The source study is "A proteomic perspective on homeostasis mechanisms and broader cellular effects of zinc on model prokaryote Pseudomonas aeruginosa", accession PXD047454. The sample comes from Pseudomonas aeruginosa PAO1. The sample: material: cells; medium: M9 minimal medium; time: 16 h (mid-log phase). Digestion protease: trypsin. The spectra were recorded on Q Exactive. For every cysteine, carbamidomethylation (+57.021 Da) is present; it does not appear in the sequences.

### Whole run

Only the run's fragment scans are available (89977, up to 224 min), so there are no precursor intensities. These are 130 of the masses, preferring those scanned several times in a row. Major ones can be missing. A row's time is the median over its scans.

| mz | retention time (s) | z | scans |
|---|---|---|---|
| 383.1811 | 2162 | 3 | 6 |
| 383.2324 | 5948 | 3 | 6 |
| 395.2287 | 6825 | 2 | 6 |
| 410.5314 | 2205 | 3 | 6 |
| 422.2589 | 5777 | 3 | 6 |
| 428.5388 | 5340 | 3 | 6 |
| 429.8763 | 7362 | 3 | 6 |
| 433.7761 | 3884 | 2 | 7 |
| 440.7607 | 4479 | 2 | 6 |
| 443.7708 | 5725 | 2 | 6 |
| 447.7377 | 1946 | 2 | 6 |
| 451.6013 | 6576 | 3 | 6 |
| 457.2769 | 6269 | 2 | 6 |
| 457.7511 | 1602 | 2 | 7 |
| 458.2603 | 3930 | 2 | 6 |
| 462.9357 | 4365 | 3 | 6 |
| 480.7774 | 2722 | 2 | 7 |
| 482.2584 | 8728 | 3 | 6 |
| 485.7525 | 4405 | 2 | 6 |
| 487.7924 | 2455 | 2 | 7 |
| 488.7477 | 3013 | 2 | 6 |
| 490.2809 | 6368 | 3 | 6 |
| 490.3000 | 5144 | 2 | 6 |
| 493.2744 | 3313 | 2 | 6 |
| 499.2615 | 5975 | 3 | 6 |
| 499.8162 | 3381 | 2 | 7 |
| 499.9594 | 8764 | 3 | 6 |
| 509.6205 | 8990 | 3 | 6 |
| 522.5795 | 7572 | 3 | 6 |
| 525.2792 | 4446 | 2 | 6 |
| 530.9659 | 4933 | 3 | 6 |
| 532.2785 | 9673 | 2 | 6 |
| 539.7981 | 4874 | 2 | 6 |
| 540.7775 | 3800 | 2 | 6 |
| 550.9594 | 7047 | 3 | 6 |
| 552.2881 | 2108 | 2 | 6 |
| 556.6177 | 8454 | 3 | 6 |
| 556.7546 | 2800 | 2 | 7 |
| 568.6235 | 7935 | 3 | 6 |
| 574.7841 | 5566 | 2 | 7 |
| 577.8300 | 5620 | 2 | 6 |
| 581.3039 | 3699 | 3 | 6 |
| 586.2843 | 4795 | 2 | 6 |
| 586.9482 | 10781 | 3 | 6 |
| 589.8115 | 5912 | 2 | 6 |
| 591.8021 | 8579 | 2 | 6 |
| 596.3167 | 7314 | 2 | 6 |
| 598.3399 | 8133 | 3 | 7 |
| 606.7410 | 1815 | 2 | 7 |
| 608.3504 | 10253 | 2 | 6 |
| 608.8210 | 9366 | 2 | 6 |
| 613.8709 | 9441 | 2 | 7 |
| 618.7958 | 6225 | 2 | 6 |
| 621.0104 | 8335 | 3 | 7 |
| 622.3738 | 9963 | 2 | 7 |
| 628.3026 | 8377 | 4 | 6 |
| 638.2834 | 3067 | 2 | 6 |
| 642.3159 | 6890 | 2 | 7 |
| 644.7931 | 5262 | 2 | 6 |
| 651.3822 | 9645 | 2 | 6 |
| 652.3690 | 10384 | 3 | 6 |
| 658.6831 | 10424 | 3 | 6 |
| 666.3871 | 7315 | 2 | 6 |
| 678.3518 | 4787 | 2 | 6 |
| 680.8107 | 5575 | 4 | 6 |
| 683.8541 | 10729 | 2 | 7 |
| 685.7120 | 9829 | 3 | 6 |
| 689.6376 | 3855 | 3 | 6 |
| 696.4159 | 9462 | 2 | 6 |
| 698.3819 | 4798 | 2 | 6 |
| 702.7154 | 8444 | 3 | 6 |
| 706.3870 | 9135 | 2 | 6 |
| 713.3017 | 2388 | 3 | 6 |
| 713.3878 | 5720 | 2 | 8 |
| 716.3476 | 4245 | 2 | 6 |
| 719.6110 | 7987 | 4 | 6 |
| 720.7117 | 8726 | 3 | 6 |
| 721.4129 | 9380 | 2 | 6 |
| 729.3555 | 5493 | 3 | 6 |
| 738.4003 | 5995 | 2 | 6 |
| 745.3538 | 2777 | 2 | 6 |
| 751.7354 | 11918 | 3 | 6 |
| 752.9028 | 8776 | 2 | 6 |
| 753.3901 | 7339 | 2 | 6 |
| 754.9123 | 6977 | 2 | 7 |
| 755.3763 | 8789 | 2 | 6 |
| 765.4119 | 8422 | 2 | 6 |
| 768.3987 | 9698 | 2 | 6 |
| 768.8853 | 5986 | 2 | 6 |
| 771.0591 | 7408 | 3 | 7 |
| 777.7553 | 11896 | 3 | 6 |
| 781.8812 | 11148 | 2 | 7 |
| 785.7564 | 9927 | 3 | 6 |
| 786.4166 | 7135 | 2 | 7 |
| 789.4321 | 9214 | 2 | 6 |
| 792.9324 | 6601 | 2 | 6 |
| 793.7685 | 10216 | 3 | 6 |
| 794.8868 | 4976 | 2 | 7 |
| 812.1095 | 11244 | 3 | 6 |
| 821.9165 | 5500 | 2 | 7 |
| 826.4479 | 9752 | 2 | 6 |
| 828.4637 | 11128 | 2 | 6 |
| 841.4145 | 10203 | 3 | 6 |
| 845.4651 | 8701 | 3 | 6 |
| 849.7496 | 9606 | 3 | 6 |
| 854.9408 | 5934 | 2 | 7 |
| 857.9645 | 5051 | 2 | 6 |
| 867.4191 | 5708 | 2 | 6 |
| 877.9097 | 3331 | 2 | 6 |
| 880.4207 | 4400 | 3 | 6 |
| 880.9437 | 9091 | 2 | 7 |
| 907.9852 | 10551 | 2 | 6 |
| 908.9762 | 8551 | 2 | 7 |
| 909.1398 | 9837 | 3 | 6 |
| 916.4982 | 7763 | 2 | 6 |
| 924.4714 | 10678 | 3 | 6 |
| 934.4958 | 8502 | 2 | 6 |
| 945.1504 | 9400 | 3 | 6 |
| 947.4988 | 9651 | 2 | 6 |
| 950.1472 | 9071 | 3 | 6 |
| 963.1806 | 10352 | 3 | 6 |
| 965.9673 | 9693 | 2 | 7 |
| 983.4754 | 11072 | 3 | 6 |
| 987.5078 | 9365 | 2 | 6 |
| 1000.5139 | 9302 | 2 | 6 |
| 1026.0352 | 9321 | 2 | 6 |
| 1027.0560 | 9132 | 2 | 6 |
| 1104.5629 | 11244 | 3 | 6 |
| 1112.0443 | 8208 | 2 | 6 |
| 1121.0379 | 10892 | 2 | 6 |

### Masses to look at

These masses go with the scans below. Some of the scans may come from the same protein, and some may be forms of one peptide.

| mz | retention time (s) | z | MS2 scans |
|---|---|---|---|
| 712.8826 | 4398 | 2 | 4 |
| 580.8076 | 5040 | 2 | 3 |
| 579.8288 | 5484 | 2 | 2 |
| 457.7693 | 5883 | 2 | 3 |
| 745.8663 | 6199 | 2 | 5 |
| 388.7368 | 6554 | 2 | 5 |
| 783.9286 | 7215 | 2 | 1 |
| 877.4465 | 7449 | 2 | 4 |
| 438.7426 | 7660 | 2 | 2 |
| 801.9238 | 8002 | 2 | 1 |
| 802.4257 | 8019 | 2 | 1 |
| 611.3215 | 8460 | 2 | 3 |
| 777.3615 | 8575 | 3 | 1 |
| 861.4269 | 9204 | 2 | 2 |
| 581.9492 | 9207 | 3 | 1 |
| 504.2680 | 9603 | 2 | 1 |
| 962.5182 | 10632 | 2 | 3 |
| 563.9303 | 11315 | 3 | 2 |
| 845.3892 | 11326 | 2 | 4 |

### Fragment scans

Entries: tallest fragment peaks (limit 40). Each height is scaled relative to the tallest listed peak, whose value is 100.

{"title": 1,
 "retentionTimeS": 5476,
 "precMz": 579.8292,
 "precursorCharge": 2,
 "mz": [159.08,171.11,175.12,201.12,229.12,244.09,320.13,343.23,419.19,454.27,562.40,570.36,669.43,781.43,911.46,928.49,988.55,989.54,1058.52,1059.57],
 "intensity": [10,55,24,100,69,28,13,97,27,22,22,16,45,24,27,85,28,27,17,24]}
Peaks accounted for: 171.11 b2+ | 244.09 int(ADG) | 320.13 int(DGF) | 343.23 y3+ | 419.19 int(DGFV) | 454.27 y4-NH3+ | 570.36 y5+ | 669.43 y6+ | 988.55 y9+ | 1059.57 y10+
Rank 1: VADGFVVQPVK
Probability correct: 0.99
Competing matches: none
From: Resistance-Nodulation-Cell Division (RND) divalent metal cation efflux membrane fusion protein CzcB (czcB, Q9I0W1)

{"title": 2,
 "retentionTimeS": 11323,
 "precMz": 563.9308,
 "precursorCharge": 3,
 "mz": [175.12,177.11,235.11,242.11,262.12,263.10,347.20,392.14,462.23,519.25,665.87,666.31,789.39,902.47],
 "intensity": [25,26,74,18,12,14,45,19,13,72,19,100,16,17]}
Peaks accounted for: 175.12 y1+ | 235.11 a2+ | 263.10 b2+ | 347.20 y3+ | 392.14 b3+ | 462.23 y4+ | 519.25 y5+ | 666.31 y6+
Rank 1: DFELENYLFGDATR
Probability correct: 0.99
Competing matches: none
From: S-adenosylmethionine decarboxylase proenzyme (speD, Q9I5R7)

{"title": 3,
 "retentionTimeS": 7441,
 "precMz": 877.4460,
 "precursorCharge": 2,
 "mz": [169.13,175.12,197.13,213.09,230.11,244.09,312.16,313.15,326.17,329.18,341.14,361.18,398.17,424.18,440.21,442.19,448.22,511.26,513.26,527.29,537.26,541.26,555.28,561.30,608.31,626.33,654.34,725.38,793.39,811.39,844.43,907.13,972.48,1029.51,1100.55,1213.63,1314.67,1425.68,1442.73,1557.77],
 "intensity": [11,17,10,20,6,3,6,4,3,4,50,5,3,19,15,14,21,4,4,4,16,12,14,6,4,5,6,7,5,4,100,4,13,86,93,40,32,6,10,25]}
Peaks accounted for: 169.13 a2+ | 175.12 y1+ | 197.13 b2+ | 213.09 int(PD) | 230.11 int(QT) | 244.09 int(DQ) | 312.16 b3+ | 341.14 int(PDQ) | 361.18 y3+ | 440.21 b4+ | 442.19 int(PDQT) | 448.22 y4+ | 513.26 a5+ | 541.26 b5+ | 555.28 int(PDQTL) | 561.30 y5+ | 654.34 b6+ | 725.38 b7+ | 844.43 y7+ | 972.48 y8+ | 1029.51 y9+ | 1100.55 y10+ | 1213.63 y11+ | 1314.67 y12+ | 1442.73 y13+ | 1557.77 y14+
Rank 1: VPDQTLAGQPWLSGER
Probability correct: 0.99
Competing matches: none
From: Glutathione S-transferase GstB (PA2813, Q9I030)

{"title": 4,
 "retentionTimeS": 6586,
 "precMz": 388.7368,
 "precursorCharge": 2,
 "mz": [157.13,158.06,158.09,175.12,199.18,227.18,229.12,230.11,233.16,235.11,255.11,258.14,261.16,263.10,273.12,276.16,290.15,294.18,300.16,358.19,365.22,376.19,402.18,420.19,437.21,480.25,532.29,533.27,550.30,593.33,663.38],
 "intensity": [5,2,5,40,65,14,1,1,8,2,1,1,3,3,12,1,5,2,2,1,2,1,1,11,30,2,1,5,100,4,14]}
Peaks accounted for: none made
Rank 1: unidentified

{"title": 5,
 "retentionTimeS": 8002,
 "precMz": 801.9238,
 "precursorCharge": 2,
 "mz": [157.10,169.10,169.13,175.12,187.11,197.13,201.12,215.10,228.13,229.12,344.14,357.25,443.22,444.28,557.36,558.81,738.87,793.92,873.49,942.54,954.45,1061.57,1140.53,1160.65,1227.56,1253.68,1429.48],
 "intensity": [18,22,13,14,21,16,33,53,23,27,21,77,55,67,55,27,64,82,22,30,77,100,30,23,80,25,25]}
Peaks accounted for: 157.10 int(GV) | 187.11 a2+ | 201.12 int(IS) | 215.10 b2+ | 229.12 int(DI) | 344.14 int(DID) | 357.25 y3+ | 443.22 b4+ | 444.28 y4+ | 557.36 y5+ | 873.49 y8+ | 1061.57 y10+ | 1160.65 y11+
Rank 1: VDIDVSTCGVISPLK
Probability correct: 0.99
Competing matches: none
From: S-adenosylmethionine decarboxylase proenzyme (speD, Q9I5R7)

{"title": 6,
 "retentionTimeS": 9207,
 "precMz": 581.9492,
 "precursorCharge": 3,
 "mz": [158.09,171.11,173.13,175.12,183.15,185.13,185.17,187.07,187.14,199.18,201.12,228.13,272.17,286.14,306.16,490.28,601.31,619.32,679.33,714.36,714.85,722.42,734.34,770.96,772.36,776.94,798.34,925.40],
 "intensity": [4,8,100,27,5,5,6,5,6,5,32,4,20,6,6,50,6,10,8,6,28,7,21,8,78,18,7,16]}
Peaks accounted for: none made
Rank 1: unknown

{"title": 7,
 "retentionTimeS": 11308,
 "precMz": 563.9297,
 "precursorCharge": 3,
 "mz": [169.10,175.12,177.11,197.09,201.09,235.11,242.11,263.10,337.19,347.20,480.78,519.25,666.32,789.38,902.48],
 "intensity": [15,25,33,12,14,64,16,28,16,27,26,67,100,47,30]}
The same precursor as scan 2 and at about the same time. Shared peaks include scan 2's b2+, y1+, y3+, y5+ and y6+.
Peaks accounted for: 175.12 y1+ | 235.11 a2+ | 263.10 b2+ | 347.20 y3+ | 519.25 y5+ | 666.32 y6+
Rank 1: DFELENYLFGDATR
Probability correct: 0.90
Competing matches: none
From: S-adenosylmethionine decarboxylase proenzyme (speD, Q9I5R7)

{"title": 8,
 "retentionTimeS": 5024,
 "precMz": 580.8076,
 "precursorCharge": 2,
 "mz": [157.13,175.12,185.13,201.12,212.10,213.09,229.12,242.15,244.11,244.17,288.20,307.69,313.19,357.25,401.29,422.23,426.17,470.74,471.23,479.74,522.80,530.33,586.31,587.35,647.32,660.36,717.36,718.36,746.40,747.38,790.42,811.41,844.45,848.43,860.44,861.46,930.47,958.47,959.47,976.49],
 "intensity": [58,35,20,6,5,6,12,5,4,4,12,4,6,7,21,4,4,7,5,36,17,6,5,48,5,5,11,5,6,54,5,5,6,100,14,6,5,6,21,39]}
Peaks accounted for: 157.13 a2+ | 175.12 y1+ | 185.13 b2+ | 242.15 int(LQ) | 288.20 y2+ | 313.19 b3+ | 401.29 y3+ | 479.74 y8-H2O++ | 530.33 y4+ | 587.35 y5+ | 747.38 y6+ | 848.43 y7+ | 958.47 y8-H2O+ | 959.47 y8-NH3+ | 976.49 y8+
Rank 1: ALQTCGELLR
Probability correct: 0.99
Competing matches: none
From: Glutathione S-transferase GstB (PA2813, Q9I030)

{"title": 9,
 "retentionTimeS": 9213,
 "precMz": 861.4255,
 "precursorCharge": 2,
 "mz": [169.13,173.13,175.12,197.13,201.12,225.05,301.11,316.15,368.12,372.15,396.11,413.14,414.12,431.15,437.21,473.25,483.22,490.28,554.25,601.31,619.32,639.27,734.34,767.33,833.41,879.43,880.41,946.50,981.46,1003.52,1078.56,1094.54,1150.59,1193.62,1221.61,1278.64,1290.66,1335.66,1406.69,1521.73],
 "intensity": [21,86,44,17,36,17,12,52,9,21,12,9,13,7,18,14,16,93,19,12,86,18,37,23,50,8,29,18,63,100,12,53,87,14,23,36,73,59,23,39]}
Peaks accounted for: 173.13 a2+ | 175.12 y1+ | 201.12 b2+ | 301.11 int(DAGG) | 316.15 b3+ | 473.25 y4-NH3+ | 483.22 b6-H2O+ | 490.28 y4+ | 554.25 b7-H2O+ | 601.31 y5-H2O+ | 619.32 y5+ | 734.34 y6+ | 833.41 y7+ | 946.50 y8+ | 1003.52 y9+ | 1150.59 y10+ | 1221.61 y11+ | 1278.64 y12+ | 1335.66 y13+ | 1406.69 y14+ | 1521.73 y15+
Rank 1: TVDAGGAFGLVDEPAFR
Probability correct: 0.99
Competing matches: none
From: Glutathione S-transferase GstB (PA2813, Q9I030)
Further peaks fit a co-eluting peptide: DGSGNPVLTLQSDFDR [z=2] - 431.15 b5+ | 437.21 y3+ | 639.27 y5+ | 767.33 y6+ | 880.41 y7+ | 981.46 y8+ | 1094.54 y9+ | 1193.62 y10+ | 1290.66 y11+

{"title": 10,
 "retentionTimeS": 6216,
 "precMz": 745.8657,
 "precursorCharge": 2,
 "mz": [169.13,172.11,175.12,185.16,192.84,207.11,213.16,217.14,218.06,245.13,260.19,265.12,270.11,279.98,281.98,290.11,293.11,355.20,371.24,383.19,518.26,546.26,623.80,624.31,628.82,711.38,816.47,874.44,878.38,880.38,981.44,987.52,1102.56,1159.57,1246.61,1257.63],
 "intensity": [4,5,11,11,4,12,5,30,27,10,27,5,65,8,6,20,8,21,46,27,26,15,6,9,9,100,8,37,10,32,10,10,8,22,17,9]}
Peaks accounted for: 175.12 y1+ | 207.11 a2+ | 270.11 int(PGD) | 371.24 y3+ | 383.19 int(PGDL) | 546.26 int(PGDLY) | 628.82 y11++ | 711.38 y6+ | 874.44 y7+ | 987.52 y8+ | 1102.56 y9+ | 1159.57 y10+
Rank 1: YAPGDLYPQDPVR
Probability correct: 0.99
Competing matches: none
From: Glutathione S-transferase GstB (PA2813, Q9I030)

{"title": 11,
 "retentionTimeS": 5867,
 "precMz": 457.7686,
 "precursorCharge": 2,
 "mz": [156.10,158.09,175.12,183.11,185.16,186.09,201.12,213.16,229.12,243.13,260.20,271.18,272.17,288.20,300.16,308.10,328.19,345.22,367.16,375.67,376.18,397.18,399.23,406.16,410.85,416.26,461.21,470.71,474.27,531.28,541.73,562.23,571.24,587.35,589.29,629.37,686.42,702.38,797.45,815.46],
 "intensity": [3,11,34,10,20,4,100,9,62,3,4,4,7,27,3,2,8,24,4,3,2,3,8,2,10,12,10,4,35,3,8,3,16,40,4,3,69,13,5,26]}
Peaks accounted for: 158.09 y1-NH3+ | 175.12 y1+ | 185.16 int(VL-CO) | 201.12 a2+ | 213.16 int(VL) | 229.12 b2+ | 243.13 int(LE) | 271.18 y2-NH3+ | 288.20 y2+ | 300.16 int(LEG) | 328.19 b3+ | 345.22 y3+ | 399.23 y7-H2O++ | 474.27 y4+ | 587.35 y5+ | 686.42 y6+ | 797.45 y7-H2O+ | 815.46 y7+
Rank 1: VEVLEGLR
Probability correct: 0.99
Competing matches: none
From: Resistance-Nodulation-Cell Division (RND) divalent metal cation efflux membrane fusion protein CzcB (czcB, Q9I0W1)

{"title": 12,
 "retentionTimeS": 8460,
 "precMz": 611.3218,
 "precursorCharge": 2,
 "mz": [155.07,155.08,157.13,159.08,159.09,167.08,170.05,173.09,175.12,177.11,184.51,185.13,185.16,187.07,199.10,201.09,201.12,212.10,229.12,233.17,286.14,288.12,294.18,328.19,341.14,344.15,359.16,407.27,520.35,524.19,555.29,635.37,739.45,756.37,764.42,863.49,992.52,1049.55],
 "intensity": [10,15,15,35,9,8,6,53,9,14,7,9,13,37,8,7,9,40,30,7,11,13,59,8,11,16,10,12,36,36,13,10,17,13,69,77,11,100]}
Peaks accounted for: 155.08 b2-H2O+ | 159.08 int(TG) | 173.09 b2+ | 187.07 int(GE) | 201.12 int(EV-CO) | 212.10 b3-H2O+ | 229.12 int(EV) | 286.14 int(GEV) | 288.12 int(TGE) | 294.18 y2+ | 341.14 b4-H2O+ | 344.15 int(VED) | 359.16 b4+ | 407.27 y3+ | 520.35 y4+ | 635.37 y5+ | 764.42 y6+ | 863.49 y7+ | 992.52 y8+ | 1049.55 y9+
Rank 1: ATGEVEDLLFK
Probability correct: 0.99
Competing matches: none
From: Resistance-Nodulation-Cell Division (RND) divalent metal cation efflux membrane fusion protein CzcB (czcB, Q9I0W1)

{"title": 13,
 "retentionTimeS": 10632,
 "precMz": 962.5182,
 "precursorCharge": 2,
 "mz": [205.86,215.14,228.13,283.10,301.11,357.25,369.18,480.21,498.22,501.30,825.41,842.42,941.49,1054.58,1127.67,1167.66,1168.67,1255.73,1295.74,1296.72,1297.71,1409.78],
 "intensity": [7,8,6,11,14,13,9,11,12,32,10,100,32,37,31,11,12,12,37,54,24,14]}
Peaks accounted for: 215.14 int(LT) | 283.10 b3-H2O+ | 301.11 b3+ | 357.25 y3+ | 498.22 b5-NH3+ | 501.30 y5+ | 842.42 y8+ | 941.49 y9+ | 1054.58 y10+ | 1167.66 y11+ | 1409.78 y13+
Rank 1: QGDLTLELLVPEDGSPLK
Probability correct: 0.99
Competing matches: none
From: Resistance-Nodulation-Cell Division (RND) divalent metal cation efflux membrane fusion protein CzcB (czcB, Q9I0W1)

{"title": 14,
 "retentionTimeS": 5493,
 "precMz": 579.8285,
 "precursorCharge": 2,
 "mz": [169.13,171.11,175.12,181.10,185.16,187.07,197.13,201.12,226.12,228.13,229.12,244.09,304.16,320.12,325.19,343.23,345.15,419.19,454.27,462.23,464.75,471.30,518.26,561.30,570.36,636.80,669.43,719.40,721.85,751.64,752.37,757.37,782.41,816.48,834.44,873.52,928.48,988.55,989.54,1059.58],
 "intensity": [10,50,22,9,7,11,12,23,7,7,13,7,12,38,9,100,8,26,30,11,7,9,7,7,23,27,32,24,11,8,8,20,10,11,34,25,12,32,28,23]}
The same precursor as scan 1 and at about the same time. Shared peaks include scan 1's b2+, y3+, y5+, y6+, y9+ and y10+.
Peaks accounted for: 169.13 int(PV-CO) | 171.11 b2+ | 187.07 int(AD) | 197.13 int(PV) | 226.12 int(QP) | 228.13 int(VQ) | 244.09 int(ADG) | 304.16 int(GFV) | 320.12 int(DGF) | 325.19 int(VQP) | 343.23 y3+ | 419.19 int(DGFV) | 454.27 y4-NH3+ | 471.30 y4+ | 570.36 y5+ | 669.43 y6+ | 873.52 y8+ | 988.55 y9+ | 1059.58 y10+
Rank 1: VADGFVVQPVK
Probability correct: 0.99
Competing matches: none
From: Resistance-Nodulation-Cell Division (RND) divalent metal cation efflux membrane fusion protein CzcB (czcB, Q9I0W1)

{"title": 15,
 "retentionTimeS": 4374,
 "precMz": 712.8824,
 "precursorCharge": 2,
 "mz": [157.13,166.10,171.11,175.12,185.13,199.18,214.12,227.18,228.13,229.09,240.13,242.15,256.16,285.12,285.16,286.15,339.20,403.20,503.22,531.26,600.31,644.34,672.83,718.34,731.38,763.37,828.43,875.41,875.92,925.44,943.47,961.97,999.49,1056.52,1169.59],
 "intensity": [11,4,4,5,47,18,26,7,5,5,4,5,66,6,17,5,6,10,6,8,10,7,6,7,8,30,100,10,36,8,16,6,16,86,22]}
Peaks accounted for: 157.13 a2+ | 171.11 int(LG) | 175.12 y1+ | 185.13 b2+ | 228.13 int(LGG) | 229.09 int(GGN) | 242.15 int(LQ) | 256.16 b3+ | 403.20 y4+ | 531.26 y5+ | 644.34 y6+ | 731.38 y7+ | 828.43 y8+ | 925.44 y9-NH3+ | 999.49 y10+ | 1056.52 y11+ | 1169.59 y12+
Rank 1: IAALGGNPSLQGGNR
Probability correct: 0.99
Competing matches: none
From: Resistance-Nodulation-Cell Division (RND) divalent metal cation efflux membrane fusion protein CzcB (czcB, Q9I0W1)

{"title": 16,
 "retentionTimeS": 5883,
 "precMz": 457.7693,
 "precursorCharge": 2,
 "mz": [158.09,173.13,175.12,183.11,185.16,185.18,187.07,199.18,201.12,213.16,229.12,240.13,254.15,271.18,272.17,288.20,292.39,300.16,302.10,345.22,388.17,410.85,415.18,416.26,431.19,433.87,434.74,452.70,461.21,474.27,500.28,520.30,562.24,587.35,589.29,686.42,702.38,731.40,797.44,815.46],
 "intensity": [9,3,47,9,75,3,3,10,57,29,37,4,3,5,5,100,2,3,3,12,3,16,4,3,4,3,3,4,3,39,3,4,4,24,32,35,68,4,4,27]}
Same precursor as scan 11 and at about the same time. Recurring here: that scan's b2+, y1+, y2+, y3+, y4+, y5+, y6+ and y7+.
Peaks accounted for: 158.09 y1-NH3+ | 175.12 y1+ | 185.16 int(VL-CO) | 187.07 int(EG) | 201.12 a2+ | 213.16 int(VL) | 229.12 b2+ | 271.18 y2-NH3+ | 288.20 y2+ | 300.16 int(LEG) | 345.22 y3+ | 474.27 y4+ | 587.35 y5+ | 686.42 y6+ | 815.46 y7+
Rank 1: VEVLEGLR
Probability correct: 0.85
Competing matches: VLLDADLR (0.15)
From: Resistance-Nodulation-Cell Division (RND) divalent metal cation efflux membrane fusion protein CzcB (czcB, Q9I0W1)

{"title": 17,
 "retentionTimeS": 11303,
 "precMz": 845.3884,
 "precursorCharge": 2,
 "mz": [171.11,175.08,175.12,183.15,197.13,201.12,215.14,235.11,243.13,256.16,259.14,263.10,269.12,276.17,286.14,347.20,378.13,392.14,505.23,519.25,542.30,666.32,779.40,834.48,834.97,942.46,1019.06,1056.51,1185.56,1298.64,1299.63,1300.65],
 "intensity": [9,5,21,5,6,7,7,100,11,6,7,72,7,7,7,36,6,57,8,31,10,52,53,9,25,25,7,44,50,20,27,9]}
Same neutral mass as scan 7, in a different charge state and at about the same time. Shared peaks include that scan's b2+, y1+, y3+, y5+ and y6+.
Peaks accounted for: 175.12 y1+ | 215.14 int(EL-CO) | 235.11 a2+ | 243.13 int(EL) | 259.14 y2-NH3+ | 263.10 b2+ | 276.17 y2+ | 347.20 y3+ | 392.14 b3+ | 505.23 b4+ | 519.25 y5+ | 666.32 y6+ | 779.40 y7+ | 942.46 y8+ | 1056.51 y9+ | 1185.56 y10+ | 1298.64 y11+
Rank 1: DFELENYLFGDATR
Probability correct: 0.99
Competing matches: none
From: S-adenosylmethionine decarboxylase proenzyme (speD, Q9I5R7)

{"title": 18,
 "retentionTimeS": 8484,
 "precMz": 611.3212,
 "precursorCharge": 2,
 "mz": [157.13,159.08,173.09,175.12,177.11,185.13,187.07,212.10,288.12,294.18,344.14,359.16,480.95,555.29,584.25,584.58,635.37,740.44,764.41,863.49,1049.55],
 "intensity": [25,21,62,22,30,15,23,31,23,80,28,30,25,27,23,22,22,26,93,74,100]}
The same precursor as scan 12 and at about the same time. Shared peaks include scan 12's b2+, b4+, y2+, y5+, y6+, y7+ and y9+.
Peaks accounted for: 159.08 int(TG) | 173.09 b2+ | 187.07 int(GE) | 212.10 b3-H2O+ | 288.12 int(TGE) | 294.18 y2+ | 344.14 int(VED) | 359.16 b4+ | 635.37 y5+ | 764.41 y6+ | 863.49 y7+ | 1049.55 y9+
Rank 1: ATGEVEDLLFK
Probability correct: 0.99
Competing matches: none
From: Resistance-Nodulation-Cell Division (RND) divalent metal cation efflux membrane fusion protein CzcB (czcB, Q9I0W1)

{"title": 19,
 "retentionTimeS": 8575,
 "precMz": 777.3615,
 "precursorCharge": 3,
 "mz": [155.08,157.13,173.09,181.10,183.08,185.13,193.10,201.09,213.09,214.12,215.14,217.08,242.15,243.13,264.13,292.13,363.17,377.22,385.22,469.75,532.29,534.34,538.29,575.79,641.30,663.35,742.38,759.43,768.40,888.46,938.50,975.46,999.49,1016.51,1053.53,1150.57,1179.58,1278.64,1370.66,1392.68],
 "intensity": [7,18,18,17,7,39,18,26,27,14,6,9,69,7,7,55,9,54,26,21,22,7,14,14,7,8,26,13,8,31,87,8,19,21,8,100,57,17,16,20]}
Peaks accounted for: 173.09 a2+ | 183.08 b2-H2O+ | 201.09 b2+ | 363.17 int(AYQ) | 385.22 y3+ | 532.29 y4+ | 888.46 y7+ | 975.46 y16-NH3++ | 999.49 y8-NH3+ | 1016.51 y8+ | 1179.58 y9+ | 1278.64 y10+ | 1392.68 y11+
Rank 1: EAYQMTDVNVYQENLFHTK
Probability correct: 0.99
Competing matches: none
From: S-adenosylmethionine decarboxylase proenzyme (speD, Q9I5R7)
Further peaks fit a co-eluting peptide: IAGYPDPVGFYVEK [z=2] - 185.13 b2+ | 242.15 b3+ | 538.29 y4+ | 742.38 y6+ | 938.50 y8+ | 1053.53 y9+ | 1150.57 y10+ | 1370.66 y12+

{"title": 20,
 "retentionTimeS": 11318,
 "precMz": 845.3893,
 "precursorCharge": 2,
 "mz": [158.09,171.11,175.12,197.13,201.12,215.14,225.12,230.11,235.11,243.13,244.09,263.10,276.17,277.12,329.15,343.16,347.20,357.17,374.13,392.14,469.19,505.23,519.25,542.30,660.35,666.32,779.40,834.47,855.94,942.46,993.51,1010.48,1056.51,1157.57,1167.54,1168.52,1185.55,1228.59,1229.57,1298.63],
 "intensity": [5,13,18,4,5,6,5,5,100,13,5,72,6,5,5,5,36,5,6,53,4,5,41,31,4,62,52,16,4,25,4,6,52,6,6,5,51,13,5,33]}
Same precursor as scan 17 and at about the same time. Recurring here: that scan's y3+, y5+, y6+, y7+, y8+, y9+, y10+ and y11+.
Peaks accounted for: 158.09 y1-NH3+ | 175.12 y1+ | 215.14 int(EL-CO) | 225.12 int(EL-H2O) | 235.11 a2+ | 243.13 int(EL) | 244.09 int(EN) | 263.10 b2+ | 276.17 y2+ | 277.12 int(FE) | 347.20 y3+ | 357.17 int(LEN) | 374.13 b3-H2O+ | 392.14 b3+ | 505.23 b4+ | 519.25 y5+ | 666.32 y6+ | 779.40 y7+ | 942.46 y8+ | 1056.51 y9+ | 1167.54 y10-H2O+ | 1168.52 y10-NH3+ | 1185.55 y10+ | 1298.63 y11+
Rank 1: DFELENYLFGDATR
Probability correct: 0.99
Competing matches: none
From: S-adenosylmethionine decarboxylase proenzyme (speD, Q9I5R7)

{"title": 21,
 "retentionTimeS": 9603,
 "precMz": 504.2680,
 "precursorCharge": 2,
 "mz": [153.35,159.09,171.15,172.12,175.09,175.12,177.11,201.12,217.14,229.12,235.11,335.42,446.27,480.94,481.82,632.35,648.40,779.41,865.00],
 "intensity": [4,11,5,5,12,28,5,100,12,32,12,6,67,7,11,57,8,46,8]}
Peaks accounted for: 159.09 immonium W | 175.12 y1+ | 201.12 a2+ | 229.12 b2+ | 446.27 y4+ | 632.35 y5+ | 779.41 y6+
Rank 1: DLFWGTLR
Probability correct: 0.99
Competing matches: none
From: Glutathione S-transferase GstB (PA2813, Q9I030)

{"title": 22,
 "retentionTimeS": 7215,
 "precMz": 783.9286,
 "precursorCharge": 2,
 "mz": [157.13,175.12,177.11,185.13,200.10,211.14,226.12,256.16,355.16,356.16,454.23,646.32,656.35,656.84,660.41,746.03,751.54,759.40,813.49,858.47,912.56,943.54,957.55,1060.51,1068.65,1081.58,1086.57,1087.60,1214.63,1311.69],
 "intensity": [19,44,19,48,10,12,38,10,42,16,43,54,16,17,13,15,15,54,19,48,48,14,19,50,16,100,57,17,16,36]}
Peaks accounted for: 157.13 a2+ | 175.12 y1+ | 185.13 b2+ | 226.12 int(PQ) | 256.16 b3+ | 355.16 int(PQE) | 454.23 int(PQEV) | 646.32 y6+ | 656.35 y12++ | 656.84 y12++ M+1 | 759.40 y7+ | 858.47 y8+ | 1086.57 y10+ | 1214.63 y11+ | 1311.69 y12+
Rank 1: ALAPQEVVLGADVER
Probability correct: 0.99
Competing matches: none
From: Resistance-Nodulation-Cell Division (RND) divalent metal cation efflux membrane fusion protein CzcB (czcB, Q9I0W1)

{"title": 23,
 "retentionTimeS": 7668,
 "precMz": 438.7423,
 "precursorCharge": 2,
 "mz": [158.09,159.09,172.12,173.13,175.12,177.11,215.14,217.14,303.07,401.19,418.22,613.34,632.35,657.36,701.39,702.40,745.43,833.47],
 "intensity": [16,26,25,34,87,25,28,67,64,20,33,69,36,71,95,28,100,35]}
Peaks accounted for: 158.09 y1-NH3+ | 159.09 immonium W | 175.12 y1+ | 215.14 int(LT) | 217.14 a2+ | 401.19 y3-NH3+ | 418.22 y3+ | 632.35 y5+ | 745.43 y6+
Rank 1: MLTIWGR
Probability correct: 0.85
Competing matches: another sequence or form (0.15)
From: Glutathione S-transferase GstB (PA2813, Q9I030)

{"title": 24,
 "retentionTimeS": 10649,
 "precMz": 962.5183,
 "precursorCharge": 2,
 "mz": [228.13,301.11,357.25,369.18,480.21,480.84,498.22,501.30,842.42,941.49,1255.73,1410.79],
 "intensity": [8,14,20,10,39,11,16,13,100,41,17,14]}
The same precursor as scan 13 and at about the same time. The peaks in common include that scan's b3+, y3+, y5+, y8+ and y9+.
Peaks accounted for: 301.11 b3+ | 357.25 y3+ | 498.22 b5-NH3+ | 501.30 y5+ | 842.42 y8+ | 941.49 y9+
Rank 1: QGDLTLELLVPEDGSPLK
Probability correct: 0.90
Competing matches: none
From: Resistance-Nodulation-Cell Division (RND) divalent metal cation efflux membrane fusion protein CzcB (czcB, Q9I0W1)

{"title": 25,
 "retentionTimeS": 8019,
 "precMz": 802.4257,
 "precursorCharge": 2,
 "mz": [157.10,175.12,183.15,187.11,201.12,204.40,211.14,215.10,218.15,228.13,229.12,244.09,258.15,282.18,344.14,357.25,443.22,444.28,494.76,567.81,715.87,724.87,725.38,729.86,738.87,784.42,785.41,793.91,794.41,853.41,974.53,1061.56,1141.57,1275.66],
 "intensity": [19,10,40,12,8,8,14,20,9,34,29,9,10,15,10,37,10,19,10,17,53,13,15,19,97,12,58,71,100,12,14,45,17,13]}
Peaks accounted for: 187.11 a2+ | 215.10 b2+ | 344.14 int(DID) | 357.25 y3+ | 443.22 b4+ | 444.28 y4+ | 974.53 y9+ | 1061.56 y10+ | 1275.66 y12+
Rank 1: VDIDVSTCGVISPLK as its M+1 isotope
Probability correct: 0.99
Competing matches: none
From: S-adenosylmethionine decarboxylase proenzyme (speD, Q9I5R7)

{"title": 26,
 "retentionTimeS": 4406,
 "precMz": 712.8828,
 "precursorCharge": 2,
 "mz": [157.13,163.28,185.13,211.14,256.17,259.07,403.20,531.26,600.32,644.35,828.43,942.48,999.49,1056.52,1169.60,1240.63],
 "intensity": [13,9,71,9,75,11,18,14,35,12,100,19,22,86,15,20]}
The same precursor as scan 15. The peaks in common include that scan's b3+, y4+, y5+, y6+, y8+, y10+, y11+ and y12+.
Peaks accounted for: 157.13 a2+ | 185.13 b2+ | 256.17 b3+ | 403.20 y4+ | 531.26 y5+ | 644.35 y6+ | 828.43 y8+ | 942.48 y9+ | 999.49 y10+ | 1056.52 y11+ | 1169.60 y12+ | 1240.63 y13+
Rank 1: IAALGGNPSLQGGNR
Probability correct: 0.99
Competing matches: none
From: Resistance-Nodulation-Cell Division (RND) divalent metal cation efflux membrane fusion protein CzcB (czcB, Q9I0W1)

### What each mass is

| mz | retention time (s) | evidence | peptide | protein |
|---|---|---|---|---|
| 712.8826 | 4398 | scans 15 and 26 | IAALGGNPSLQGGNR | czcB |
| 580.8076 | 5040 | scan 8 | ALQTCGELLR | Glutathione S-transferase GstB (Q9I030) |
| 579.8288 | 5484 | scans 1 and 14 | VADGFVVQPVK | czcB |
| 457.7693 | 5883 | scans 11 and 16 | VEVLEGLR | czcB |
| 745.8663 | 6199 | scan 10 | YAPGDLYPQDPVR | Glutathione S-transferase GstB (Q9I030) |
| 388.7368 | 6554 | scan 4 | no label | - |
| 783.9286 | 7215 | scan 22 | ALAPQEVVLGADVER | czcB |
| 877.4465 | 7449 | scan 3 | VPDQTLAGQPWLSGER | Glutathione S-transferase GstB (Q9I030) |
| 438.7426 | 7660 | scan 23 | MLTIWGR | Glutathione S-transferase GstB (Q9I030) |
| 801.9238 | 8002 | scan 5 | VDIDVSTCGVISPLK | speD |
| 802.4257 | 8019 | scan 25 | VDIDVSTCGVISPLK as its M+1 isotope | speD |
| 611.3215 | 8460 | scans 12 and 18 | ATGEVEDLLFK | czcB |
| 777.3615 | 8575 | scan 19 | EAYQMTDVNVYQENLFHTK | speD |
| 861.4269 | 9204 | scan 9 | TVDAGGAFGLVDEPAFR | Glutathione S-transferase GstB (Q9I030) |
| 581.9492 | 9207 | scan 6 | no label | - |
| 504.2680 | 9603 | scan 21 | DLFWGTLR | Glutathione S-transferase GstB (Q9I030) |
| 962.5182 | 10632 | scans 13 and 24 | QGDLTLELLVPEDGSPLK | czcB |
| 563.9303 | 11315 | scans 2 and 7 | DFELENYLFGDATR | speD |
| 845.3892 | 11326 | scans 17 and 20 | DFELENYLFGDATR | speD |

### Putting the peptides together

- Scans 1, 11, 12, 13, 14, 15, 16, 18, 22, 24 and 26: 6 peptides of Resistance-Nodulation-Cell Division (RND) divalent metal cation efflux membrane fusion protein CzcB (czcB, Q9I0W1). These scans cover residues 53-70, 79-104, 280-294, 432-442 and 451-458 of its 484 residues.
- Scans 2, 5, 7, 17, 19, 20 and 25: 3 peptides of S-adenosylmethionine decarboxylase proenzyme (speD, Q9I5R7). These scans cover residues 134-148, 199-217 and 222-235 of its 264 residues.
- Scans 3, 8, 9, 10, 21 and 23: 6 peptides of Glutathione S-transferase GstB (PA2813, Q9I030). These scans cover residues 1-7, 29-45, 77-89, 110-117 and 131-156 of its 206 residues.